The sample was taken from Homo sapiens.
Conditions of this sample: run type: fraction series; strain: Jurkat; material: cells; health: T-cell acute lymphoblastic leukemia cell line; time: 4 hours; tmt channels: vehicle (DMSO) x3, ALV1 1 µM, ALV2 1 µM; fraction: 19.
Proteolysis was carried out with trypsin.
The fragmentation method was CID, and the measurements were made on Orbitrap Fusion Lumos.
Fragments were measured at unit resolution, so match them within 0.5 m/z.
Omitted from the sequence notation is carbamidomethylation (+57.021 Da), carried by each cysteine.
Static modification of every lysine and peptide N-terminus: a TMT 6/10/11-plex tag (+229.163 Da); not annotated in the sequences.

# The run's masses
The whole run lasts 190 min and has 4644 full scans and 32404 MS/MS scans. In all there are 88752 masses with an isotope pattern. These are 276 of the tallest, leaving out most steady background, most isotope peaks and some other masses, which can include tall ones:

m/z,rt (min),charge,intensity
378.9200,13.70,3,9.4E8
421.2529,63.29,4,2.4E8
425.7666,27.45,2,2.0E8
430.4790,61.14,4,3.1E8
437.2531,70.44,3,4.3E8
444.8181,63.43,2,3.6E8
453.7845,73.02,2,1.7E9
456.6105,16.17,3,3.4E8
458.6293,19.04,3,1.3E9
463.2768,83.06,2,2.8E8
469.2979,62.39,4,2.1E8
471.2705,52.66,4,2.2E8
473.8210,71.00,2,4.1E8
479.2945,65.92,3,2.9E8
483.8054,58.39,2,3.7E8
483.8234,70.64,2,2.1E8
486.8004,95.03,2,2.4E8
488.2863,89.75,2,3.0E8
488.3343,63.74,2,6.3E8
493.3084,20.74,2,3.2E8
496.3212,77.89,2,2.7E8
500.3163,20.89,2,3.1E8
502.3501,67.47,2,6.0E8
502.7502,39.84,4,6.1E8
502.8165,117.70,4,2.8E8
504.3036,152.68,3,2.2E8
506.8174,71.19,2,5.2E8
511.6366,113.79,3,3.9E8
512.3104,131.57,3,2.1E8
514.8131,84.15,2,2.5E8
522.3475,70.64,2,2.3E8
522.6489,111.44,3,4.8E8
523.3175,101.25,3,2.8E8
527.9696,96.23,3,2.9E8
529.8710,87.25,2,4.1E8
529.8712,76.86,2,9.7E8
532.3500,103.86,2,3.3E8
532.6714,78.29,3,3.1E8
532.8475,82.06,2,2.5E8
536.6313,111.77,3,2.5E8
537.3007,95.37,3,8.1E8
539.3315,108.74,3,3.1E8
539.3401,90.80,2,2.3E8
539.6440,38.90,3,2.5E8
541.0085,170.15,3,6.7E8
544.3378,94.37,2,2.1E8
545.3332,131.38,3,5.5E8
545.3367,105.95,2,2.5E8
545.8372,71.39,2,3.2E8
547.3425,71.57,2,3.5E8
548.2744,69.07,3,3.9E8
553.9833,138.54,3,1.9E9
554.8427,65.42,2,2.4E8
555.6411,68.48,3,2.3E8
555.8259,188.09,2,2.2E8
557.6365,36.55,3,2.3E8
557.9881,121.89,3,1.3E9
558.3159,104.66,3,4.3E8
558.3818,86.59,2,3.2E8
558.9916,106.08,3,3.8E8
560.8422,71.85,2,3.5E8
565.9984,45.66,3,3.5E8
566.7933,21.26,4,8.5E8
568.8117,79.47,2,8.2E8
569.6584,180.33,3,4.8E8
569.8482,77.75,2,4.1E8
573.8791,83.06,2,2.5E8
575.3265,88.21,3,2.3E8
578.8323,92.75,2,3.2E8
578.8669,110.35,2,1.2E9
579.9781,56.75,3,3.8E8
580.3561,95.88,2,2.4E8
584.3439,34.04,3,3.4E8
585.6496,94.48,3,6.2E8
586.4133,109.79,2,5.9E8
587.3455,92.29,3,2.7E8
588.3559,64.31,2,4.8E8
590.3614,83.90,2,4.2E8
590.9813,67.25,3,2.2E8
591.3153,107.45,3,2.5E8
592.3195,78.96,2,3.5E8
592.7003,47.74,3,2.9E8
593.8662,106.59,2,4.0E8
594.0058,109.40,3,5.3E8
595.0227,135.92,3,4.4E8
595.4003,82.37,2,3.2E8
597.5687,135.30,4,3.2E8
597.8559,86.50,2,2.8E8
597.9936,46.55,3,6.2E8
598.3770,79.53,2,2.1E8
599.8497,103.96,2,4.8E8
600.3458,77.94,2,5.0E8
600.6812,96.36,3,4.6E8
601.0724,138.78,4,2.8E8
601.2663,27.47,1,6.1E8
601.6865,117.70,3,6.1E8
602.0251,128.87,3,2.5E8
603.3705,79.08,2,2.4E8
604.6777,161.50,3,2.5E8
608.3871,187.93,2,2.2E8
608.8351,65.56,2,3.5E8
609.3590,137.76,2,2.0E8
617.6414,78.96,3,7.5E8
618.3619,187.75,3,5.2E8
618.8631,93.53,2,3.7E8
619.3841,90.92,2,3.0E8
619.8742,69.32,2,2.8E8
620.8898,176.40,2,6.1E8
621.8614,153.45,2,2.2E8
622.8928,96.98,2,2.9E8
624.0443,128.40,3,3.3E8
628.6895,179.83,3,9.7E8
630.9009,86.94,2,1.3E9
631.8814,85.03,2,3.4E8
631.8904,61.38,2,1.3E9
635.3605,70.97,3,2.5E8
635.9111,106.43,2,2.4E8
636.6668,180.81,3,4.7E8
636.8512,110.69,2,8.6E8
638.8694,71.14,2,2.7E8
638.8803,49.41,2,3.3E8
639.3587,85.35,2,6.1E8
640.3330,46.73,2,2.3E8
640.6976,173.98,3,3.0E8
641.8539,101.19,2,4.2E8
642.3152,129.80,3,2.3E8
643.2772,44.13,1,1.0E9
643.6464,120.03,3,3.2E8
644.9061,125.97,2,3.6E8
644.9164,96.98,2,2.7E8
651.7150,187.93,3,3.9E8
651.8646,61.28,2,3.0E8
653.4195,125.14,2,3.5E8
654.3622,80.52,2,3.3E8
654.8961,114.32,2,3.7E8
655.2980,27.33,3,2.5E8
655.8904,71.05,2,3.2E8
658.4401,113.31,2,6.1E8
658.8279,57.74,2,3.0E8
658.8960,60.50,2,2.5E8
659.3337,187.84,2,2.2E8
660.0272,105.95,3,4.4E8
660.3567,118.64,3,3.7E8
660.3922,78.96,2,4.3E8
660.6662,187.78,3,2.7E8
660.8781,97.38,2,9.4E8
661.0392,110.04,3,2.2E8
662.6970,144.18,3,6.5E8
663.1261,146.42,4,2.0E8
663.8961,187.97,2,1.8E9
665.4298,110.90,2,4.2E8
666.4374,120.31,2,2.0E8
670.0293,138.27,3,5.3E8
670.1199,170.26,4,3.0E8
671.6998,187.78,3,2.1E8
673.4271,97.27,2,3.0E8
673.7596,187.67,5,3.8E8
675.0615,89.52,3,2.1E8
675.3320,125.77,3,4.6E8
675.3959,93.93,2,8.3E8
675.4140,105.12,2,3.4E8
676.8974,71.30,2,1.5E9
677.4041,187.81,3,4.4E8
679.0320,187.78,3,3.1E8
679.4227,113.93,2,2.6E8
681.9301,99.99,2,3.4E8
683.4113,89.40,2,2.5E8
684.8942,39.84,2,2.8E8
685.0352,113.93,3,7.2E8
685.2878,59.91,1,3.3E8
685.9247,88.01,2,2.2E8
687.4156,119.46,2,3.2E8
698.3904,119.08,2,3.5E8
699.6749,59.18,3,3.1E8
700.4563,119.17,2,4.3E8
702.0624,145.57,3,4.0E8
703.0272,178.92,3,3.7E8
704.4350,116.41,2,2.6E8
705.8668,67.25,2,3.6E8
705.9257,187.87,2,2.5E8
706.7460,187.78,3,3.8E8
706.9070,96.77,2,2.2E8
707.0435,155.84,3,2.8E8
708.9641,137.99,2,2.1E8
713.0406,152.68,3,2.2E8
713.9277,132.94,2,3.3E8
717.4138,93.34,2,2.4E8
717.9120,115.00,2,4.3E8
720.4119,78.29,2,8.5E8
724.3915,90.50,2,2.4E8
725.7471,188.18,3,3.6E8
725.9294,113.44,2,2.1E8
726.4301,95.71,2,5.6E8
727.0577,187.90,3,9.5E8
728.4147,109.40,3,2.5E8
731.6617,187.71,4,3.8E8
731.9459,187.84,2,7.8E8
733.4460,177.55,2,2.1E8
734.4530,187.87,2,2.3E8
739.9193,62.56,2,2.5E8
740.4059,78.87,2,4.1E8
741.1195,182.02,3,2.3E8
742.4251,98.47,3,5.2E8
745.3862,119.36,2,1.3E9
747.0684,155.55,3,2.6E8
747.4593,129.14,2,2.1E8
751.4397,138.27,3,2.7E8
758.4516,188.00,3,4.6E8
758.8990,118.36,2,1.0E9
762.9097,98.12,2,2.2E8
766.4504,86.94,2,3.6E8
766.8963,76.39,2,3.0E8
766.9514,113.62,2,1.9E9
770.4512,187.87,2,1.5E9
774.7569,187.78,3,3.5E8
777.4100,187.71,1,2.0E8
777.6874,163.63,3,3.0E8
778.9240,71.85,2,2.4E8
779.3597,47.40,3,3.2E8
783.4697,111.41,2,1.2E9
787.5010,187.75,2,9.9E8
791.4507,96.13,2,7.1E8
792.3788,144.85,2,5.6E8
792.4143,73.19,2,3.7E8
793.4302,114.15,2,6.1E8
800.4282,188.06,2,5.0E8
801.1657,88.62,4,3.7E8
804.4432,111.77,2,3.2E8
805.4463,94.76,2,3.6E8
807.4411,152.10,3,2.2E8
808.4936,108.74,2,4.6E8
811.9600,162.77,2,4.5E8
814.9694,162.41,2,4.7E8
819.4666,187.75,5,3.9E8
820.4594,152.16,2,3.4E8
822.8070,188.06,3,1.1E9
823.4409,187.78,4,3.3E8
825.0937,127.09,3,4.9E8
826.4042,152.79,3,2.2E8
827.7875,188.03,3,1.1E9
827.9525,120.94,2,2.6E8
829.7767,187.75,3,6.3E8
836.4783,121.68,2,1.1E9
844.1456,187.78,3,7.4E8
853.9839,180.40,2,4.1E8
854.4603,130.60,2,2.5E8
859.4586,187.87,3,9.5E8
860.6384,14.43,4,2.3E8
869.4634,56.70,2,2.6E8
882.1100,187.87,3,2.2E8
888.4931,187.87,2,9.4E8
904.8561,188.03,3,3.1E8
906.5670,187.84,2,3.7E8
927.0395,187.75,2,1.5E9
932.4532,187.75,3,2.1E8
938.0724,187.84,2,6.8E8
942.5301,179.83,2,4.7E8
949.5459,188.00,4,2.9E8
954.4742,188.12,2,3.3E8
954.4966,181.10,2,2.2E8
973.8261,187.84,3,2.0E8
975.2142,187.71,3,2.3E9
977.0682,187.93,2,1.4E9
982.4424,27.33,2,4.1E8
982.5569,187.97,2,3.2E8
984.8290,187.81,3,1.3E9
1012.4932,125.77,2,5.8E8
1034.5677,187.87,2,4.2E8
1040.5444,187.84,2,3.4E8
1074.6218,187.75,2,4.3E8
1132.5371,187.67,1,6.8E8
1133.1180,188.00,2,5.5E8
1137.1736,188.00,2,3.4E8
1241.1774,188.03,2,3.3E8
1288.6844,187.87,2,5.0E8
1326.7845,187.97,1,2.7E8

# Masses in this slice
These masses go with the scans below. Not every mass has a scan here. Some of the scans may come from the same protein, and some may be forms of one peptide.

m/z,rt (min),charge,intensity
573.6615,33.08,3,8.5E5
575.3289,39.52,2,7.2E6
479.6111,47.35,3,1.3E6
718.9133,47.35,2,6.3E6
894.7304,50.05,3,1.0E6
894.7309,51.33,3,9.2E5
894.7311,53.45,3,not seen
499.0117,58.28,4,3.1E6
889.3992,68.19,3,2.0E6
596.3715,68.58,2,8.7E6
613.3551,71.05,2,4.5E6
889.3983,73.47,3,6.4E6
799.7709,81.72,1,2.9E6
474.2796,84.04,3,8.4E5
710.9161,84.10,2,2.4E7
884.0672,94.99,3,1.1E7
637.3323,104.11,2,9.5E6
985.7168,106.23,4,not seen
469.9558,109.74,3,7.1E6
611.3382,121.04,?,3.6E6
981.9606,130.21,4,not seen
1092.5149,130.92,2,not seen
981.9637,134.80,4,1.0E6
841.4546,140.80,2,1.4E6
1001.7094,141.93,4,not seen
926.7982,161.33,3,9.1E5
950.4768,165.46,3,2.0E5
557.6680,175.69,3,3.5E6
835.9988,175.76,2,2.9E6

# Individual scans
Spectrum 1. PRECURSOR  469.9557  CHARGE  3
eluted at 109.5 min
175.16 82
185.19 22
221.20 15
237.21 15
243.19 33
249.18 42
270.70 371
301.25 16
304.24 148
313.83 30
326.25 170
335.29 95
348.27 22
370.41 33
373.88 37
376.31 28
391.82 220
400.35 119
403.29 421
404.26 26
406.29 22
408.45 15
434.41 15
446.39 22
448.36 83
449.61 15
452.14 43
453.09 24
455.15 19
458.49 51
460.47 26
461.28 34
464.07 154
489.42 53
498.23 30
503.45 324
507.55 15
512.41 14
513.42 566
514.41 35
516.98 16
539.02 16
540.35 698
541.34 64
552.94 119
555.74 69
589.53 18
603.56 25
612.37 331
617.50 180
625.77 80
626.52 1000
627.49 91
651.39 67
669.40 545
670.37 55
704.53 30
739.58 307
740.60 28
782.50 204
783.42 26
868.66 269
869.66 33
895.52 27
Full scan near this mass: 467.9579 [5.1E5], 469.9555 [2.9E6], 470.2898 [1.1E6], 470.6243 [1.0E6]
What each peak is:
ion	m/z
y_1	175.16
y_2	304.24
y_3	403.29
y_4	540.35
y_4^2	270.70
y_5	669.40
y_5^2	335.29
y_6	782.50
y_6^2	391.82
y_7	895.52
y_7^2	448.36
b_1	301.25
b_2	400.35
b_3	513.42
b_4	626.52
b_5	739.58
b_5^2	370.41
b_6	868.66
b_7^2	503.45
b_8^2	552.94
b_9^2	617.50
y_5-H2O	651.39
y_5-H2O^2	326.25
precursor-H2O^3	464.07
y_3 13C	404.26
b_3 13C	514.41
y_4 13C	541.34
b_4 13C	627.49
y_5 13C	670.37
b_5 13C	740.60
y_6 13C	783.42
b_6 13C	869.66
Putative peptide: AVLLLEHVER (99%)
From: Long-chain-fatty-acid--CoA ligase 6 (ACSL6, Q9UKU0)

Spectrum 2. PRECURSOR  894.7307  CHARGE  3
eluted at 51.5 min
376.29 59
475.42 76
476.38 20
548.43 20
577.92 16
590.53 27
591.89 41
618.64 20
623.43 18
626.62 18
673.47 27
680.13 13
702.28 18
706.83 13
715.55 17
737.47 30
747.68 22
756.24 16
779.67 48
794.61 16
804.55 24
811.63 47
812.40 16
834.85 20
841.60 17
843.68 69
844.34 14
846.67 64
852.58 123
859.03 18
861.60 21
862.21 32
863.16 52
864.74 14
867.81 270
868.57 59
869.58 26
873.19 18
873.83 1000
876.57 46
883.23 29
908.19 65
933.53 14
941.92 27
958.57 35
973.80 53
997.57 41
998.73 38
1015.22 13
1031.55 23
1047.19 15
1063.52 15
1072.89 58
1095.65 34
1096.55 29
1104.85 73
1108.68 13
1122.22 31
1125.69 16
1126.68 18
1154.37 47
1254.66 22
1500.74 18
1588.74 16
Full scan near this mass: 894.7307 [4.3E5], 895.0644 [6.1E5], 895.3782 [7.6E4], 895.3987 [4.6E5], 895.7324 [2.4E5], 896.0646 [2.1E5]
What each peak is:
ion	m/z
y_1	376.29
y_2	475.42
y_3	590.53
y_4	737.47
y_6	997.57
y_10	1500.74
y_12^2	863.16
b_3	623.43
b_6	958.57
b_8^2	591.89
b_12^2	843.68
b_13^2	908.19
Putative peptide: TYEGMM[Oxidation]HSSCQQEMM[Oxidation]DVK (70%) / TYEGM[Oxidation]MHSSCQQEMM[Oxidation]DVK (25%)
The site of the modification is ambiguous.
From: Acyl-protein thioesterase 1 (LYPLA1, O75608)

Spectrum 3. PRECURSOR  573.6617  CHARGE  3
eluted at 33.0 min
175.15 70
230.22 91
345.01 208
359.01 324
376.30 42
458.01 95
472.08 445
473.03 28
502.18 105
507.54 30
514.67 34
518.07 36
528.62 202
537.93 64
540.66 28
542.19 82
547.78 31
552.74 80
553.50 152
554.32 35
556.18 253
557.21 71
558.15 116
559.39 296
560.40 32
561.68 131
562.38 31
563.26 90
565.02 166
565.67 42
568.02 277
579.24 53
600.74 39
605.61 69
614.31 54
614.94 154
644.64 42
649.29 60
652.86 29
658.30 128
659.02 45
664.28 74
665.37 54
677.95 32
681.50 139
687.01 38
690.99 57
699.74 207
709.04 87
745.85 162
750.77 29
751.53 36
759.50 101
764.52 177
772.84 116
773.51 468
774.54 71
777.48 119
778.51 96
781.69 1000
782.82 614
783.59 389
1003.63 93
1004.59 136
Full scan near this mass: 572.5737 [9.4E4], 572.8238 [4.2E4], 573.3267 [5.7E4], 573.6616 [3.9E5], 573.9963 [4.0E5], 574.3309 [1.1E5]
What each peak is:
ion	m/z
y_1	175.15
y_5	563.26
y_6	664.28
y_7	777.48
y_9	1003.63
y_9^2	502.18
b_4^2	472.08
b_5^2	528.62
b_7^2	614.31
b_8^2	658.30
b_10^2	772.84
b_2^2 or b_1	359.01
precursor-H2O^3	568.02
Putative peptide: EKPELTASTER (99%)
From: Breast cancer type 1 susceptibility protein (BRCA1, P38398)

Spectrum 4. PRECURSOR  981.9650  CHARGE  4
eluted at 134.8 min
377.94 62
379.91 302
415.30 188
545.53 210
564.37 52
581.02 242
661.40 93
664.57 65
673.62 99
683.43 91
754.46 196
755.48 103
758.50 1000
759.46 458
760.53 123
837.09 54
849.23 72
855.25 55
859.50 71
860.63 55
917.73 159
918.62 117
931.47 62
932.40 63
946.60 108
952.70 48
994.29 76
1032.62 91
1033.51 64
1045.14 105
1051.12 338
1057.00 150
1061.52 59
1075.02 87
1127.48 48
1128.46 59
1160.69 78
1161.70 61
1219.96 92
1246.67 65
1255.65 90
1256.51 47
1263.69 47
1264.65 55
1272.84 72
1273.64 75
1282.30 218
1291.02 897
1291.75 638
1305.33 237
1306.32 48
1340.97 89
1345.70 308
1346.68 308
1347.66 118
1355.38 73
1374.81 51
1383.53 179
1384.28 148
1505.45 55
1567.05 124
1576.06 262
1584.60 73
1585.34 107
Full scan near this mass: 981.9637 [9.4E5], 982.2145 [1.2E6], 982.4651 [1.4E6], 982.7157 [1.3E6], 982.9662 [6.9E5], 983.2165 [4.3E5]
What each peak is:
ion	m/z
y_4	564.37
y_5	661.40
y_6	758.50
y_6^2	379.91
y_7	859.50
y_8	946.60
y_9	1061.52
y_11	1246.67
y_16^2	837.09
y_25^2	1291.02
y_27^2	1383.53
b_2	415.30
b_5	683.43
b_6	754.46
b_8	1032.62
b_9^2	545.53
b_10	1160.69
b_10^2	581.02
b_12	1345.70
b_12^2	673.62
b_23^2	1219.96
b_31^2	1584.60
b_6 13C	755.48
y_6 13C	759.46
b_8 13C	1033.51
b_10 13C	1161.70
Putative peptide: GQPGNAYDGAGQPSAAYLSMSQGAVANAN[Deamidated]STPPPYER (60%) / GQPGNAYDGAGQ[Deamidated]PSAAYLSMSQGAVANANSTPPPYER (10%) / GQPGNAYDGAGQPSAAYLSMSQGAVAN[Deamidated]ANSTPPPYER (5%) / GQPGNAYDGAGQPSAAYLSMSQ[Deamidated]GAVANANSTPPPYER (5%) / another sequence or form (20%)
The site of the modification is ambiguous.
From: RNA-binding protein 14 (RBM14, Q96PK6)

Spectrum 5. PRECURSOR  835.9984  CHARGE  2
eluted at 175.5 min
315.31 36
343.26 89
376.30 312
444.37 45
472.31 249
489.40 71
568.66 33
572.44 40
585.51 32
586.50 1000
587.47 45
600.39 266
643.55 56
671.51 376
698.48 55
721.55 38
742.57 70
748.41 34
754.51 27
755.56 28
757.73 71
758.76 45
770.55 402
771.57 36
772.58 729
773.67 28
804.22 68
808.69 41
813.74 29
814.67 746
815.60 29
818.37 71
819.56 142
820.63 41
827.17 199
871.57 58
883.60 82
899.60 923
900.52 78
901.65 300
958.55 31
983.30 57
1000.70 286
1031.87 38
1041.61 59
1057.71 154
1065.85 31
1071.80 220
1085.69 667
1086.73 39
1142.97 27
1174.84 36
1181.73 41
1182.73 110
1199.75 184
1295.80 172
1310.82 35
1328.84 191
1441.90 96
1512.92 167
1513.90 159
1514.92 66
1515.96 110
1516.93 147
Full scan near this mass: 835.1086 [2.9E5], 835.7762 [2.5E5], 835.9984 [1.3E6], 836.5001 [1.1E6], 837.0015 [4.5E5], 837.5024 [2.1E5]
What each peak is:
ion	m/z
y_1	376.30
y_2	489.40
y_3	586.50
y_4	772.58
y_5	901.65
y_6	1000.70
y_7	1071.80
y_8	1199.75
y_9	1328.84
b_1	343.26
b_2	472.31
b_4	671.51
b_5	770.55
b_6	899.60
b_7	1085.69
b_8	1182.73
b_9	1295.80
y_4-H2O	754.51
y_4-NH3	755.56
y_5-H2O	883.60
y_8-H2O	1181.73
y_9-H2O	1310.82
a_1	315.31
a_2	444.37
a_3	572.44
a_4	643.55
a_5	742.57
a_6	871.57
a_7	1057.71
b_3 or y_8^2	600.39
precursor-H2O^2	827.17
y_3 13C	587.47
b_5 13C	771.57
y_4 13C	773.67
b_6 13C	900.52
b_7 13C	1086.73
Putative peptide: LEQAVEWPLK (99%)
From: ATPase family gene 2 protein homolog A (AFG2A, Q8NB90)

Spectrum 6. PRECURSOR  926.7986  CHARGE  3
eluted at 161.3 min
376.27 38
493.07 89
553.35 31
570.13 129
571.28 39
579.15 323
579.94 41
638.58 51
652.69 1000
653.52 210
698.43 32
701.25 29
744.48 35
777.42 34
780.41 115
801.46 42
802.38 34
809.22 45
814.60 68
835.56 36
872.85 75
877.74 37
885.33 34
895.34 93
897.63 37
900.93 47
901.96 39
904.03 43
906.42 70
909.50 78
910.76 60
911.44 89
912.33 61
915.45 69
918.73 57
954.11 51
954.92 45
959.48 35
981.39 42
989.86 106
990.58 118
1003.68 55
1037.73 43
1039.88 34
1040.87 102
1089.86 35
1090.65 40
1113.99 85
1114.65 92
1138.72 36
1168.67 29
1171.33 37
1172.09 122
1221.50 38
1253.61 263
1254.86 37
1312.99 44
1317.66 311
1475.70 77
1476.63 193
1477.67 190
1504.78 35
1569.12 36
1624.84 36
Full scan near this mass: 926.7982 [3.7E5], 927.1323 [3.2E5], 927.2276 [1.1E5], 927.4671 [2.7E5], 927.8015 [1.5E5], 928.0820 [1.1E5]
What each peak is:
ion	m/z
y_4	553.35
y_6	801.46
y_8	959.48
y_14	1475.70
b_6^2	493.07
b_8^2	579.15
b_9^2	652.69
b_12^2	780.41
b_15^2	910.76
b_16^2	954.11
b_17^2	989.86
b_19^2	1113.99
b_20^2	1171.33
b_8-H2O	1138.72
b_8-H2O^2	570.13
Putative peptide: KPGAGDTAFPGTGGFSATFDYQQ (99%)
From: RNA-binding protein 14 (RBM14, Q96PK6)

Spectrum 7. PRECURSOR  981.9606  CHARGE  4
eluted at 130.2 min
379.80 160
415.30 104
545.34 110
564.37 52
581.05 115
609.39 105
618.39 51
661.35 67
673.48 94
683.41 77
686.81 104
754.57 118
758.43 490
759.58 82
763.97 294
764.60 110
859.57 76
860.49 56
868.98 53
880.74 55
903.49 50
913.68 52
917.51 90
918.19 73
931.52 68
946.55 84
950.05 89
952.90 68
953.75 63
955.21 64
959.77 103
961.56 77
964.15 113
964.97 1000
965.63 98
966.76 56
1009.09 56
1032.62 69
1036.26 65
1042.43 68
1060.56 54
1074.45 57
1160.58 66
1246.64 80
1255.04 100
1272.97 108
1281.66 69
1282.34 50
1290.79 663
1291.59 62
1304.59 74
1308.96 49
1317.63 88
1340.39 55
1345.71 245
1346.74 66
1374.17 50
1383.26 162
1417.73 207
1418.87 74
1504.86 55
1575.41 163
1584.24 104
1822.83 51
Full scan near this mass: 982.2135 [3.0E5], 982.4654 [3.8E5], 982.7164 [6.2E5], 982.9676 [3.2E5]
What each peak is:
ion	m/z
y_4	564.37
y_5	661.35
y_6	758.43
y_6^2	379.80
y_7	859.57
y_8	946.55
y_9	1060.56
y_11	1246.64
y_12	1317.63
y_25^2	1290.79
y_27^2	1383.26
y_30^2	1504.86
b_2	415.30
b_5	683.41
b_6	754.57
b_7	917.51
b_8	1032.62
b_9^2	545.34
b_10	1160.58
b_10^2	581.05
b_11^2	609.39
b_12	1345.71
b_12^2	673.48
b_24^2	1255.04
b_25^2	1304.59
b_26^2	1340.39
b_31^2	1584.24
y_25-H2O^2	1281.66
y_27-H2O^2	1374.17
b_18-H2O^2	965.63
b_19-H2O^2	1009.09
b_20-H2O^2	1074.45
b_31-H2O^2	1575.41
y_6 13C	759.58
b_12 13C	1346.74
Putative peptide: GQPGNAYDGAGQPSAAYLSMSQGAVAN[Deamidated]ANSTPPPYER (75%) / GQPGNAYDGAGQPSAAYLSMSQGAVANAN[Deamidated]STPPPYER (10%) / another sequence or form (15%)
The site of the modification is ambiguous.
From: RNA-binding protein 14 (RBM14, Q96PK6)

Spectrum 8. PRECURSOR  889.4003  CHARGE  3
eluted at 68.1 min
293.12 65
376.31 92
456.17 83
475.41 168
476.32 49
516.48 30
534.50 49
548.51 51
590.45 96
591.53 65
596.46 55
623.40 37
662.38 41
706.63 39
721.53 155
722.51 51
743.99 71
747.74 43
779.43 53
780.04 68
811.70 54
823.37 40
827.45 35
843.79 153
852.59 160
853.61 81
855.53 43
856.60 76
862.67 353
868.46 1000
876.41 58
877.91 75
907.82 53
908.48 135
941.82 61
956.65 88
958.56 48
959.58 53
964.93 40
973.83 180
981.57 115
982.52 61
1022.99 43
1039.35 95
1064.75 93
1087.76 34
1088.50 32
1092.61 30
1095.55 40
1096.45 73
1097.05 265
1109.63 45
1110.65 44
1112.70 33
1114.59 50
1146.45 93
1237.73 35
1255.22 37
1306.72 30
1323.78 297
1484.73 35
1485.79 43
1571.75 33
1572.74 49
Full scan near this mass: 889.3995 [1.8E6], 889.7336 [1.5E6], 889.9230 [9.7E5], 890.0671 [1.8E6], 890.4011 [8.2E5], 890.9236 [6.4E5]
What each peak is:
ion	m/z
y_1	376.31
y_2	475.41
y_3	590.45
y_4	721.53
y_5	852.59
y_6	981.57
y_7	1109.63
y_8	1237.73
y_10	1484.73
y_11	1571.75
b_3	623.40
b_5	827.45
b_6	958.56
b_7	1095.55
b_7^2	548.51
b_12^2	843.79
b_14^2	973.83
b_15^2	1039.35
b_16^2	1096.45
b_17^2	1146.45
y_7-NH3	1092.61
b_4-H2O	662.38
y_4 13C	722.51
y_5 13C	853.61
y_6 13C	982.52
Putative peptide: TYEGM[Oxidation]MHSSCQQEMMDVK (75%) / TYEGMM[Oxidation]HSSCQQEMMDVK (25%)
The site of the modification is ambiguous.
From: Acyl-protein thioesterase 1 (LYPLA1, O75608)

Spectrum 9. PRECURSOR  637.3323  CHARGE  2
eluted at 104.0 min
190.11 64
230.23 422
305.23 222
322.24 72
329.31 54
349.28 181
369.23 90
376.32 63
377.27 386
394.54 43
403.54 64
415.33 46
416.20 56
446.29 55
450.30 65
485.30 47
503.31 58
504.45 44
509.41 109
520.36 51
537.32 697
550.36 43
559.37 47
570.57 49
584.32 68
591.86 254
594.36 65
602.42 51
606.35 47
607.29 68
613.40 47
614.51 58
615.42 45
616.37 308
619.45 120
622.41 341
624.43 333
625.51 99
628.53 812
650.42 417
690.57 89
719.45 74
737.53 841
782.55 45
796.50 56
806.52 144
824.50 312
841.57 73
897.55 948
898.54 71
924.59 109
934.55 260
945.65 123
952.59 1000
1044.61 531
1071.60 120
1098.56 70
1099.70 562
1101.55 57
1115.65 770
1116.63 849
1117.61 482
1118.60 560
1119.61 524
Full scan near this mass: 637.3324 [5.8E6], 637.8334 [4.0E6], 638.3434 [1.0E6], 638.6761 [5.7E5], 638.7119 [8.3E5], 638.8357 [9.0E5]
What each peak is:
ion	m/z
y_2	322.24
y_3	450.30
y_5	624.43
y_6	737.53
y_6^2	369.23
y_7	897.55
b_1	377.27
b_3	650.42
b_5	824.50
b_6	952.59
b_7	1099.70
y_2-NH3	305.23
y_5-H2O	606.35
y_5-NH3	607.29
b_5-H2O	806.52
b_6-H2O	934.55
a_1	349.28
a_2	509.41
a_3	622.41
a_5	796.50
a_6	924.59
a_7	1071.60
b_2 or y_4	537.32
precursor-H2O^2	628.53
y_5 13C	625.51
y_7 13C	898.54
Putative peptide: FCLSSQFR (99%)
From: Breast cancer type 1 susceptibility protein (BRCA1, P38398)

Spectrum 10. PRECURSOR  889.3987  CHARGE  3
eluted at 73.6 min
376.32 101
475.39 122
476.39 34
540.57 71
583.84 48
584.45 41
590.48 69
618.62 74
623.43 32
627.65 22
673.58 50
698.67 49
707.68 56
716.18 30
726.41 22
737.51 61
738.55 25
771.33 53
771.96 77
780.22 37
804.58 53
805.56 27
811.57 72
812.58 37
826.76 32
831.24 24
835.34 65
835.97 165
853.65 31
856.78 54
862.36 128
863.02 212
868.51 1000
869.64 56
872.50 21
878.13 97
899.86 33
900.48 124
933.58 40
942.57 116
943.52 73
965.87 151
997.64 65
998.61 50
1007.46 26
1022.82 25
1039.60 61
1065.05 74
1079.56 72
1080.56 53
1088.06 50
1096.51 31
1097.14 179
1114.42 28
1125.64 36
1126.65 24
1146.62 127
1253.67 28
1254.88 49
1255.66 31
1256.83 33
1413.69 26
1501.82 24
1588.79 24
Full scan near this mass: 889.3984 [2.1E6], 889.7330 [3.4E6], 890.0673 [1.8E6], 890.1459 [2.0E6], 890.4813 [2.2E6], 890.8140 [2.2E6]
What each peak is:
ion	m/z
y_1	376.32
y_2	475.39
y_3	590.48
y_4	737.51
y_5	868.51
y_6	997.64
y_7	1125.64
y_12^2	863.02
b_3	623.43
b_5	811.57
b_6	942.57
b_7	1079.56
b_8^2	583.84
b_11^2	771.33
b_14^2	965.87
b_16^2	1096.51
y_4 13C	738.55
b_5 13C	812.58
y_5 13C	869.64
b_6 13C	943.52
y_6 13C	998.61
b_7 13C	1080.56
y_7 13C	1126.65
Putative peptide: TYEGMMHSSCQQEMM[Oxidation]DVK (95%)
From: Acyl-protein thioesterase 1 (LYPLA1, O75608)

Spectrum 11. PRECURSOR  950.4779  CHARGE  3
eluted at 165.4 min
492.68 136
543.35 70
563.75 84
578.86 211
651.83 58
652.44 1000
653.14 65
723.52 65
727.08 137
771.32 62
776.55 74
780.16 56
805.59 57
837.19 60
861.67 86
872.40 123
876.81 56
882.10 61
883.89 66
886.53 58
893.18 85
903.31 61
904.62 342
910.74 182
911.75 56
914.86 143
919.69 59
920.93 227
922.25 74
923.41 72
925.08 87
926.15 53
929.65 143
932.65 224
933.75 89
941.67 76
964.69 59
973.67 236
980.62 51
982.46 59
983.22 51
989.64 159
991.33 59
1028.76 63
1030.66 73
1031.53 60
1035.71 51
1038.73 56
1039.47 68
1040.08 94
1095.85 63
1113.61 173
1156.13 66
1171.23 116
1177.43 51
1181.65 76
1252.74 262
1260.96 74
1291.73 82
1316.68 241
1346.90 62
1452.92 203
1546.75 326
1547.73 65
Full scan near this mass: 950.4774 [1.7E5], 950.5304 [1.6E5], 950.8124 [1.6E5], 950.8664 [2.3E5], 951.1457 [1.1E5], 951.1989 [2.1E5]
Compared with scan 6, the neutral mass is about 71.04 Da heavier. The peaks in common include scan 6's b_6^2, b_8^2, b_9^2, b_12^2, b_15^2, b_17^2, b_19^2 and b_20^2. Moved by the same mass: scan 6's y_6 to 872.40 (y_7 here), y_14 to 1546.75 (y_15 here).
What each peak is:
ion	m/z
y_6	771.32
y_7	872.40
y_10	1177.43
y_12	1291.73
y_15	1546.75
b_6^2	492.68
b_7^2	543.35
b_8^2	578.86
b_9^2	652.44
b_12^2	780.16
b_14^2	837.19
b_15^2	910.74
b_17^2	989.64
b_18^2	1040.08
b_19^2	1113.61
b_20^2	1171.23
b_21^2	1252.74
b_22^2	1316.68
b_3-H2O	723.52
y_15 13C	1547.73
Putative peptide: KPGAGDTAFPGTGGFSATFDYQQA (99%)
From: RNA-binding protein 14 (RBM14, Q96PK6)

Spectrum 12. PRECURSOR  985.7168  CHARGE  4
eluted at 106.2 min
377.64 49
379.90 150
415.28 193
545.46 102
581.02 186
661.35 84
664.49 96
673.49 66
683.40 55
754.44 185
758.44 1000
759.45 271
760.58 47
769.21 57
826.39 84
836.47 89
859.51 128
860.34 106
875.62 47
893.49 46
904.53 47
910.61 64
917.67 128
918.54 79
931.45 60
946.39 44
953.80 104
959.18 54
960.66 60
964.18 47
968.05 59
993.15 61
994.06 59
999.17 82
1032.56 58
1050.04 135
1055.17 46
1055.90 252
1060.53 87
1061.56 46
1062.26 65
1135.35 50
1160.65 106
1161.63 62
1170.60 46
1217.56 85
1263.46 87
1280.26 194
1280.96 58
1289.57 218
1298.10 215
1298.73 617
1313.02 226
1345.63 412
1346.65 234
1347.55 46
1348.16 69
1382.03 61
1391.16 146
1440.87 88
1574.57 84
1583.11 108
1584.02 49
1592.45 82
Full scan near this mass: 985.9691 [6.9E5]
What each peak is:
ion	m/z
y_5	661.35
y_6	758.44
y_6^2	379.90
y_7	859.51
y_8	946.39
y_9	1060.53
y_18^2	953.80
y_22^2	1170.60
y_25^2	1298.10
b_2	415.28
b_5	683.40
b_6	754.44
b_8	1032.56
b_9^2	545.46
b_10	1160.65
b_10^2	581.02
b_11	1217.56
b_12	1345.63
b_24^2	1263.46
b_25^2	1313.02
b_26^2	1348.16
b_28^2	1440.87
y_16^2 or b_16^2	836.47
y_6 13C	759.45
b_12 13C	1346.65
Putative peptide: GQPGNAYDGAGQPSAAYLSM[Oxidation]SQGAVANANSTPPPYER (90%)
From: RNA-binding protein 14 (RBM14, Q96PK6)

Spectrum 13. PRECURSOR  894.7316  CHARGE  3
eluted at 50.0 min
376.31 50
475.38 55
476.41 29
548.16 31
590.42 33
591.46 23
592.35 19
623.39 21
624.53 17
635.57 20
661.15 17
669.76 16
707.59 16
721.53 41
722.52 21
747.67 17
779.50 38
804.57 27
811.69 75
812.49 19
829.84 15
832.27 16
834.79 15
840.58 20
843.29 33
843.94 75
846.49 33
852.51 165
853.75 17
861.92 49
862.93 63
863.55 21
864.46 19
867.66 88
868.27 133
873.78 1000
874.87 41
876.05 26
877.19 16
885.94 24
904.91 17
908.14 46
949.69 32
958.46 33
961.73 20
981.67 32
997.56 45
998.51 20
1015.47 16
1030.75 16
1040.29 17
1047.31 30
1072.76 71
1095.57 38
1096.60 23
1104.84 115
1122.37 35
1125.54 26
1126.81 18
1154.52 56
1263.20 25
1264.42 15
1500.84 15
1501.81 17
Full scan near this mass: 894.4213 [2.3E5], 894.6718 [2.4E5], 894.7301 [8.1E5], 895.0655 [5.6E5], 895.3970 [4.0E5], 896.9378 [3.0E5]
Relative to scan 10, the neutral mass is about 16.00 Da heavier. Shared peaks include that scan's b_3, y_1, y_2, y_3, y_6, y_7 and y_12^2. Shifted by that mass, divided by the ion's charge: scan 10's b_6 to 958.46, b_11^2 to 779.50, b_16^2 to 1104.84.
What each peak is:
ion	m/z
y_1	376.31
y_2	475.38
y_3	590.42
y_4	721.53
y_6	997.56
y_7	1125.54
y_12^2	862.93
b_3	623.39
b_6	958.46
b_9^2	635.57
b_11^2	779.50
b_12^2	843.29
b_13^2	908.14
b_14^2	981.67
b_16^2	1104.84
y_4 13C	722.52
y_6 13C	998.51
Putative peptide: TYEGMM[Oxidation]HSSCQQEM[Oxidation]MDVK (60%) / TYEGM[Oxidation]MHSSCQQEM[Oxidation]MDVK (30%) / TYEGMM[Oxidation]HSSCQQEMM[Oxidation]DVK (5%)
The site of the modification is ambiguous.
From: Acyl-protein thioesterase 1 (LYPLA1, O75608)

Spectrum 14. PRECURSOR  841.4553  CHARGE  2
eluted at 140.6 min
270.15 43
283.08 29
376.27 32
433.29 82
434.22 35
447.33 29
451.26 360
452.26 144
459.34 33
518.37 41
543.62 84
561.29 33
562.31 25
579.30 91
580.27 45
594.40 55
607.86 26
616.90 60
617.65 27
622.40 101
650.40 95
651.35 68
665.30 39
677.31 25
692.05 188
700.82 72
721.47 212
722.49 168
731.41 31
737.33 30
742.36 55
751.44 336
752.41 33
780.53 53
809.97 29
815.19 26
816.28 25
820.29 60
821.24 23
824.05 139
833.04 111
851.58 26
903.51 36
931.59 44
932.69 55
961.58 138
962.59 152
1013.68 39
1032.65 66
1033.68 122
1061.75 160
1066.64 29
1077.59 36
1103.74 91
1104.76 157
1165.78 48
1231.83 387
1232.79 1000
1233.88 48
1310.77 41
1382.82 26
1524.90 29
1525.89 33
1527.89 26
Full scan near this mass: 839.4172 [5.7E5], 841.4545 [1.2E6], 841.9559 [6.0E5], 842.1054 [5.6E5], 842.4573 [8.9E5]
What each peak is:
ion	m/z
y_2	283.08
y_4	451.26
y_5	579.30
y_7	751.44
y_9	961.58
b_5	721.47
b_7	931.59
b_9	1103.74
b_10	1231.83
y_4-H2O	433.29
y_5-H2O	561.29
b_11-H2O	1310.77
b_12-NH3	1382.82
a_4	622.40
y_6 or b_4	650.40
y_4 13C	452.26
y_5 13C	580.27
y_7 13C	752.41
Putative peptide: ASYVAPLTAQPATY (98%)
From: RNA-binding protein 14 (RBM14, Q96PK6)

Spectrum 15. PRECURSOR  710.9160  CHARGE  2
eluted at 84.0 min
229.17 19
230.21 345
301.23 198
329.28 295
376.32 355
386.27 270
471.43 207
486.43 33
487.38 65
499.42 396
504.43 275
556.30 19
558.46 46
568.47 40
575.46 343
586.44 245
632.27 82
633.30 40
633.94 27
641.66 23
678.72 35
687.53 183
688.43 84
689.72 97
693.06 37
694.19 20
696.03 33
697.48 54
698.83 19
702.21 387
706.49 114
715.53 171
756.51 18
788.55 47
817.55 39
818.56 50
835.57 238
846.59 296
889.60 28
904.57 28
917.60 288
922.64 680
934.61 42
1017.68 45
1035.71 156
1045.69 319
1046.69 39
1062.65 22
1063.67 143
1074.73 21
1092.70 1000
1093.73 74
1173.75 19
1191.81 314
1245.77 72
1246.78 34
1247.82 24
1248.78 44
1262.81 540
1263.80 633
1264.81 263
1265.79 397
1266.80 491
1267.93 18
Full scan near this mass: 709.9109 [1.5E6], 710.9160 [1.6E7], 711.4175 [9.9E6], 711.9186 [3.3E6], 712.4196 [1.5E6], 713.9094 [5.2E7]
What each peak is:
ion	m/z
y_1	376.32
y_2	504.43
y_3	575.46
y_4	706.49
y_5	835.57
y_6	922.64
y_7	1035.71
y_8	1092.70
b_1	329.28
b_2	386.27
b_3	499.42
b_4	586.44
b_5	715.53
b_6	846.59
b_7	917.60
b_8	1045.69
y_2-H2O	486.43
y_2-NH3	487.38
y_5-H2O	817.55
y_6-H2O	904.57
y_8-H2O	1074.73
b_4-H2O	568.47
b_5-H2O	697.48
a_1	301.23
a_3	471.43
a_5	687.53
a_7	889.60
precursor-H2O^2	702.21
b_8 13C	1046.69
y_8 13C	1093.73
Putative peptide: VGLSEMAQK (99%)
From: ATPase family gene 2 protein homolog A (AFG2A, Q8NB90)

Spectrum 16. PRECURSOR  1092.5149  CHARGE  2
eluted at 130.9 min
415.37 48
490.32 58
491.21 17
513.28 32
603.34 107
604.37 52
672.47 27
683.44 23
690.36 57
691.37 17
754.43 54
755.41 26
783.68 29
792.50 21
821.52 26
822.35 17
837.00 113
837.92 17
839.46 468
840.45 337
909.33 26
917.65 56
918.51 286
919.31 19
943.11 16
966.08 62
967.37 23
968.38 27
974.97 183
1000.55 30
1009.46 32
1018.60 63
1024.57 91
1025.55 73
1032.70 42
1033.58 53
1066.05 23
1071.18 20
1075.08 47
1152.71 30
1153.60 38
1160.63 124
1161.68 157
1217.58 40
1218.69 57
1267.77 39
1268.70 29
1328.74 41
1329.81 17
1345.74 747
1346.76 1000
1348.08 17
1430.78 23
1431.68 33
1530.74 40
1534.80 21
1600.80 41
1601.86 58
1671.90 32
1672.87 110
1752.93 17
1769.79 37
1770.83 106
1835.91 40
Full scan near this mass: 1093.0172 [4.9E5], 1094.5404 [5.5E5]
Against scan 12, this peptide measures about 1755.82 Da lighter. Shared peaks include that scan's b_2, b_5, b_6, b_8, b_10, b_11 and b_12.
What each peak is:
ion	m/z
y_4	513.28
y_8	839.46
y_10	1024.57
y_12	1152.71
y_13	1267.77
y_14	1430.78
y_17	1672.87
y_18	1769.79
b_2	415.37
b_5	683.44
b_6	754.43
b_7	917.65
b_8	1032.70
b_10	1160.63
b_11	1217.58
b_12	1345.74
b_15	1600.80
b_16	1671.90
y_8-H2O	821.52
y_18-NH3	1752.93
b_12-NH3	1328.74
b_6 13C	755.41
y_8-H2O 13C	822.35
y_10 13C	1025.55
y_13 13C	1268.70
b_12-NH3 13C	1329.81
Putative peptide: GQPGNAYDGAGQPSAAYLSM (99%)
From: RNA-binding protein 14 (RBM14, Q96PK6)

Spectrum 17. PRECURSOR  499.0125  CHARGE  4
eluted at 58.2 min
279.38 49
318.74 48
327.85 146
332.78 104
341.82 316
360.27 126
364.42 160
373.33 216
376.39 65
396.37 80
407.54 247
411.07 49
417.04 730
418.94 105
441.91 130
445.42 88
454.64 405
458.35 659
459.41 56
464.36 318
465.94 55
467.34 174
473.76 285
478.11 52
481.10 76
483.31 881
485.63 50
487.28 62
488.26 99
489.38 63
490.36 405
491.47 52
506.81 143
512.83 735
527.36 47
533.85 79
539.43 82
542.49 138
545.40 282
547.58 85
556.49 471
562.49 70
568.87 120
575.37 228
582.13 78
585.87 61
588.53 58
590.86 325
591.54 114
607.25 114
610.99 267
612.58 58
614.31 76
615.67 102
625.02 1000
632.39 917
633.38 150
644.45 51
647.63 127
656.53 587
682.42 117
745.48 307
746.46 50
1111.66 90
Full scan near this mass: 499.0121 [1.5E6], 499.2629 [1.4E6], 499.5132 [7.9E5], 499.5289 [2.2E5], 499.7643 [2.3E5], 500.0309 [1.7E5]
What each peak is:
ion	m/z
y_3	360.27
y_4	488.26
y_5	575.37
y_6	632.39
y_7	745.48
y_7^2	373.33
y_8^2	441.91
y_10^2	533.85
y_11^2	590.86
y_12^2	656.53
y_14^3	512.83
b_2	458.35
b_3	545.40
b_4	682.42
b_4^2	341.82
b_5^2	407.54
b_6^2	464.36
b_8	1111.66
b_8^2	556.49
b_9^2	625.02
b_9^3	417.04
b_10^3	454.64
b_11^3	473.76
b_15^3	607.25
y_6-H2O	614.31
y_12-H2O^2	647.63
b_3-H2O	527.36
b_8-H2O^2	547.58
y_9^3 or b_4-H2O^2	332.78
b_2 13C	459.41
y_6 13C	633.38
y_7 13C	746.46
Putative peptide: LN[Deamidated]SHMNALHLGSQANR (98%)
From: Glucose-6-phosphate 1-dehydrogenase (G6PD, P11413)

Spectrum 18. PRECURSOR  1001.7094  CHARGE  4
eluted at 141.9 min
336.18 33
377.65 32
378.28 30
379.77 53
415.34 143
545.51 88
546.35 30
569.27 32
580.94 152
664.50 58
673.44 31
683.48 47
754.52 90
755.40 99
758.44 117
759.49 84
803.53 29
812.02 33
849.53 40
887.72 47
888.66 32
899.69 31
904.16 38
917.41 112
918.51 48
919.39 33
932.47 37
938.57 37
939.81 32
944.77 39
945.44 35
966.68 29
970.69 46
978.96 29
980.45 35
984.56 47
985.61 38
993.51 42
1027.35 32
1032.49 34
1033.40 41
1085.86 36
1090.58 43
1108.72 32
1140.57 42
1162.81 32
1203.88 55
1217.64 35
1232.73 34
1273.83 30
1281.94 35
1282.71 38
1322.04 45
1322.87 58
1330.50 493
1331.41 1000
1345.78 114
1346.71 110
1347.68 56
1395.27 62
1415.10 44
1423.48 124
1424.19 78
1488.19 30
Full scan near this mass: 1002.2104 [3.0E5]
Against scan 12, the neutral mass is about 63.97 Da heavier. The peaks in common include scan 12's b_6, b_8, b_9^2, b_10^2, b_11, b_12, y_6 and y_6^2. Shifted by that mass, divided by the ion's charge: scan 12's y_25^2 to 1330.50.
What each peak is:
ion	m/z
y_6	758.44
y_6^2	379.77
y_9	1140.57
y_25^2	1330.50
b_2	415.34
b_5	683.48
b_6	754.52
b_7	917.41
b_8	1032.49
b_9^2	545.51
b_10^2	580.94
b_11	1217.64
b_12	1345.78
y_24-H3PO4^2	1232.73
b_26-H2O^2	1331.41
b_7 13C	918.51
b_12 13C	1346.71
Putative peptide: GQPGNAYDGAGQPSAAYLSMSQGAVANANST[Phospho]PPPYER (65%) / GQPGNAYDGAGQPSAAYLSMSQGAVANANS[Phospho]TPPPYER (15%) / another sequence or form (20%)
The site of the modification is ambiguous.
From: RNA-binding protein 14 (RBM14, Q96PK6), if the peptide is right

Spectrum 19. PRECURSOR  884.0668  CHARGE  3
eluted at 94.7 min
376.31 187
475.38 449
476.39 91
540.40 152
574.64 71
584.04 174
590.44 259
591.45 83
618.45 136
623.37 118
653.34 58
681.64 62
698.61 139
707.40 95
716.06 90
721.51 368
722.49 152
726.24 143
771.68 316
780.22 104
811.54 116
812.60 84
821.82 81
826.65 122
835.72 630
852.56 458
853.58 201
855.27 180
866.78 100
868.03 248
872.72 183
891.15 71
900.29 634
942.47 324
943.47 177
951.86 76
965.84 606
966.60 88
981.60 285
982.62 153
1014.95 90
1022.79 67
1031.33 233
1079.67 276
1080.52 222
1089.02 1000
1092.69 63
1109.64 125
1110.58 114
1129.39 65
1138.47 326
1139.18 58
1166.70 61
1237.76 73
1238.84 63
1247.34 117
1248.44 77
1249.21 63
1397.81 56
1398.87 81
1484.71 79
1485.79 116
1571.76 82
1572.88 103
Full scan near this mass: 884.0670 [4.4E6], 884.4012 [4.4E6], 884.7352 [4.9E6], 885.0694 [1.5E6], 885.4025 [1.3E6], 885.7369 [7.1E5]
Compared with scan 10, this peptide measures about 16.00 Da lighter. Shared peaks include scan 10's b_5, b_6, b_8^2, b_11^2, b_14^2, y_1, y_2 and y_3. Moved by the same mass, divided by the ion's charge: that scan's y_4 to 721.51, y_5 to 852.56, y_6 to 981.60, y_7 to 1109.64, y_12^2 to 855.27.
What each peak is:
ion	m/z
y_1	376.31
y_2	475.38
y_3	590.44
y_4	721.51
y_5	852.56
y_6	981.60
y_7	1109.64
y_8	1237.76
y_9	1397.81
y_10	1484.71
y_11	1571.76
y_12^2	855.27
b_3	623.37
b_5	811.54
b_6	942.47
b_7^2	540.40
b_8	1166.70
b_8^2	584.04
b_10^2	707.40
b_11^2	771.68
b_12^2	835.72
b_13^2	900.29
b_14^2	965.84
b_15^2	1031.33
y_7-NH3	1092.69
b_9-H2O^2	618.45
b_12-H2O^2	826.65
b_13-H2O^2	891.15
y_3 13C	591.45
y_4 13C	722.49
y_5 13C	853.58
b_6 13C	943.47
y_6 13C	982.62
y_8 13C	1238.84
Putative peptide: TYEGMMHSSCQQEMMDVK (99%)
From: Acyl-protein thioesterase 1 (LYPLA1, O75608)

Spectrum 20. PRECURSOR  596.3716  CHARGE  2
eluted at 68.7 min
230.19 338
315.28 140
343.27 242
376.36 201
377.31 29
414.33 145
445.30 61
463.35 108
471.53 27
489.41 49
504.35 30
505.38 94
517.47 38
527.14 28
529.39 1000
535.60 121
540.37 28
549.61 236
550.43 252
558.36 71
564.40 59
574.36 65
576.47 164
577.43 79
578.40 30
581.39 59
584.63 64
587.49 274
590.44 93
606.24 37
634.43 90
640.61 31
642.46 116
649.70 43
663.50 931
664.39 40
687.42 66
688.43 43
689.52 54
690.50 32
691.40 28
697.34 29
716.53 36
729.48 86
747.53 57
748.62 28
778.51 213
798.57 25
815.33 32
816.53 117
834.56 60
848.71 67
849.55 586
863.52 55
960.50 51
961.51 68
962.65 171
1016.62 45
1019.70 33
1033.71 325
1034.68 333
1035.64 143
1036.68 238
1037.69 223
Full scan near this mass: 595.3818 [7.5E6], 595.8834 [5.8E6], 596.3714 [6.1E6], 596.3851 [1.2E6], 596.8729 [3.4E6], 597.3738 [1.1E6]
What each peak is:
ion	m/z
y_1	376.36
y_2	463.35
y_3	550.43
y_4	663.50
y_5	778.51
y_6	849.55
b_1	343.27
b_2	414.33
b_3	529.39
b_4	642.46
b_5	729.48
b_6	816.53
y_2-H2O	445.30
b_6-H2O	798.57
a_1	315.28
precursor-H2O^2	587.49
y_1 13C	377.31
y_4 13C	664.39
Putative peptide: IADLSSK (99%)
From: DNA ligase 3 (LIG3, P49916)

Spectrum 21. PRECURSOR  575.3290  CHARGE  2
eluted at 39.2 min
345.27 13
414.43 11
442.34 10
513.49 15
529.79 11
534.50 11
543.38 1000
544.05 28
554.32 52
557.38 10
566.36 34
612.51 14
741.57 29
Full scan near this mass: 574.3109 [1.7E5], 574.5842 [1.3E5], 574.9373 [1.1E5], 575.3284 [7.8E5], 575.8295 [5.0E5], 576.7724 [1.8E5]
What each peak is:
ion	m/z
b_5	741.57
precursor-H2O^2	566.36
Putative peptide: ALVVEM[Oxidation]SR (80%) / another sequence or form (20%)
From: RNA-binding protein 14 (RBM14, Q96PK6), if the peptide is right

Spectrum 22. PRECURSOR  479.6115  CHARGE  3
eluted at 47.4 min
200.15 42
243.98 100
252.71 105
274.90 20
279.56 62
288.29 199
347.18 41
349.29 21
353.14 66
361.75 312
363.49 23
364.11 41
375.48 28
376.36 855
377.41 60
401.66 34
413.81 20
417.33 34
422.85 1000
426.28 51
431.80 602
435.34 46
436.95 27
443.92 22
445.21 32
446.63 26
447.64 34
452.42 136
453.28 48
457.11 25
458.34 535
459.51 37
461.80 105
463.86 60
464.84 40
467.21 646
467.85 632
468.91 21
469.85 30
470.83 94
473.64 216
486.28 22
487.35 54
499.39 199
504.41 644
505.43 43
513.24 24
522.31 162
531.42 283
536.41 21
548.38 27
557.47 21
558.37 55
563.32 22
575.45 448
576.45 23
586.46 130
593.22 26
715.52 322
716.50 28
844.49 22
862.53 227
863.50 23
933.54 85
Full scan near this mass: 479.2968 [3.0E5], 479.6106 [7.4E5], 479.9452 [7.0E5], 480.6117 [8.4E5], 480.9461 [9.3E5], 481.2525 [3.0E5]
Relative to scan 15, this peptide measures about 16.00 Da heavier. Shared peaks include that scan's b_3, b_4, b_5, y_1, y_2 and y_3. Shifted by that mass: that scan's b_6 to 862.53, b_7 to 933.54.
What each peak is:
ion	m/z
y_1	376.36
y_2	504.41
y_2^2	252.71
y_3	575.45
y_3^2	288.29
y_4^2	361.75
y_5^2	426.28
y_6^2	469.85
b_3	499.39
b_4	586.46
b_5	715.52
b_6	862.53
b_6^2	431.80
b_7	933.54
b_7^2	467.21
b_8^2	531.42
y_2-NH3	487.35
y_3-H2O	557.47
b_6-H2O	844.49
b_6-H2O^2	422.85
b_7-H2O^2	458.34
b_8-H2O^2	522.31
precursor-H2O^3	473.64
y_1 13C	377.41
y_2 13C	505.43
y_3 13C	576.45
b_5 13C	716.50
b_6 13C	863.50
Putative peptide: VGLSEM[Oxidation]AQK (99%)
From: ATPase family gene 2 protein homolog A (AFG2A, Q8NB90)

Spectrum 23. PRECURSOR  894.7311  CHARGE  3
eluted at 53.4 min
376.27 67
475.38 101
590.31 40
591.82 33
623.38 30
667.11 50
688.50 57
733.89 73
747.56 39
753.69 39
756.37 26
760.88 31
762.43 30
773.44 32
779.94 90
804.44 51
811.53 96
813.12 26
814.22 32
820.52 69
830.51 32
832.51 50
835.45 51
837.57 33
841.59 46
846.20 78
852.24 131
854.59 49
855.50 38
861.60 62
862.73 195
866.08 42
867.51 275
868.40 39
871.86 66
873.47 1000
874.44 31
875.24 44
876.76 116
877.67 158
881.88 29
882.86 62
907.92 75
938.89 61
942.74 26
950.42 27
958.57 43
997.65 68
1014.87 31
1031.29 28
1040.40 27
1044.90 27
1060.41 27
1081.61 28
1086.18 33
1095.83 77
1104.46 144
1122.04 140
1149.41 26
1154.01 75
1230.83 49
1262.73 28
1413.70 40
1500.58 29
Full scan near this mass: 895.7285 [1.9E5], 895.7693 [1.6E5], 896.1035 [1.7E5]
What each peak is:
ion	m/z
y_1	376.27
y_2	475.38
y_6	997.65
y_9	1413.70
y_12^2	862.73
b_3	623.38
b_5	811.53
b_6	958.57
b_16^2	1104.46
Putative peptide: TYEGMM[Oxidation]HSSCQQEM[Oxidation]MDVK (40%) / TYEGMM[Oxidation]HSSCQQEMM[Oxidation]DVK (35%) / TYEGM[Oxidation]MHSSCQQEM[Oxidation]MDVK (10%) / TYEGM[Oxidation]MHSSCQQEMM[Oxidation]DVK (10%)
The site of the modification is ambiguous.
From: Acyl-protein thioesterase 1 (LYPLA1, O75608)

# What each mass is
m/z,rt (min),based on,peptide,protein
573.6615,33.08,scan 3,EKPELTASTER,BRCA1
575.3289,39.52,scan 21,ALVVEM[Oxidation]SR (uncertain),"RBM14, if the peptide is right"
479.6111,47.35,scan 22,VGLSEM[Oxidation]AQK,AFG2A
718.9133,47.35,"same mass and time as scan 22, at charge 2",VGLSEM[Oxidation]AQK,AFG2A
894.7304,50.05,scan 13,TYEGMM[Oxidation]HSSCQQEM[Oxidation]MDVK (site uncertain),LYPLA1
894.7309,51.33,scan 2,TYEGMM[Oxidation]HSSCQQEMM[Oxidation]DVK (site uncertain),LYPLA1
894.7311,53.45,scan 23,TYEGMM[Oxidation]HSSCQQEM[Oxidation]MDVK (site uncertain),LYPLA1
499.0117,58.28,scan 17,LN[Deamidated]SHMNALHLGSQANR,G6PD
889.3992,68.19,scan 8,TYEGM[Oxidation]MHSSCQQEMMDVK (site uncertain),LYPLA1
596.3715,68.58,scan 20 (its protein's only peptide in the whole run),IADLSSK,LIG3 (rests on one peptide)
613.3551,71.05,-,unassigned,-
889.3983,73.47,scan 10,TYEGMMHSSCQQEMM[Oxidation]DVK,LYPLA1
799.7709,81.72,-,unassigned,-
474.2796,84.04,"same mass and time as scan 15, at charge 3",VGLSEMAQK,AFG2A
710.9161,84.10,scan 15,VGLSEMAQK,AFG2A
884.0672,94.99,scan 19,TYEGMMHSSCQQEMMDVK,LYPLA1
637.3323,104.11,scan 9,FCLSSQFR,BRCA1
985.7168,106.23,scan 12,GQPGNAYDGAGQPSAAYLSM[Oxidation]SQGAVANANSTPPPYER,RBM14
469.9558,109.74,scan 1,AVLLLEHVER,ACSL6
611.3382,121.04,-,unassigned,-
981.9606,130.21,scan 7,GQPGNAYDGAGQPSAAYLSMSQGAVAN[Deamidated]ANSTPPPYER (site uncertain),RBM14
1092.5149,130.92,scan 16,GQPGNAYDGAGQPSAAYLSM,RBM14
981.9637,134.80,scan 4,GQPGNAYDGAGQPSAAYLSMSQGAVANAN[Deamidated]STPPPYER (site uncertain),RBM14
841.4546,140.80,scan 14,ASYVAPLTAQPATY,RBM14
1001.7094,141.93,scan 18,GQPGNAYDGAGQPSAAYLSMSQGAVANANST[Phospho]PPPYER (uncertain),"RBM14, if the peptide is right"
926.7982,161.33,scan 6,KPGAGDTAFPGTGGFSATFDYQQ,RBM14
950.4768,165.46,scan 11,KPGAGDTAFPGTGGFSATFDYQQA,RBM14
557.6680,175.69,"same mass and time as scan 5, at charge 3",LEQAVEWPLK,AFG2A
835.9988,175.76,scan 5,LEQAVEWPLK,AFG2A

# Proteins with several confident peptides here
- Scans 3 and 9: 2 peptides of Breast cancer type 1 susceptibility protein (BRCA1, P38398). These scans cover residues 952-959 and 1635-1645 of its 1863 residues.
- Scans 4, 6, 7, 11, 12, 14 and 16: 5 peptides of RNA-binding protein 14 (RBM14, Q96PK6). These scans cover residues 167-190, 224-237 and 542-578 of its 669 residues. Scans 18 and 21 may belong here too.
- Scans 5, 15 and 22: 2 peptides of ATPase family gene 2 protein homolog A (AFG2A, Q8NB90). These scans cover residues 111-119 and 639-648 of its 893 residues.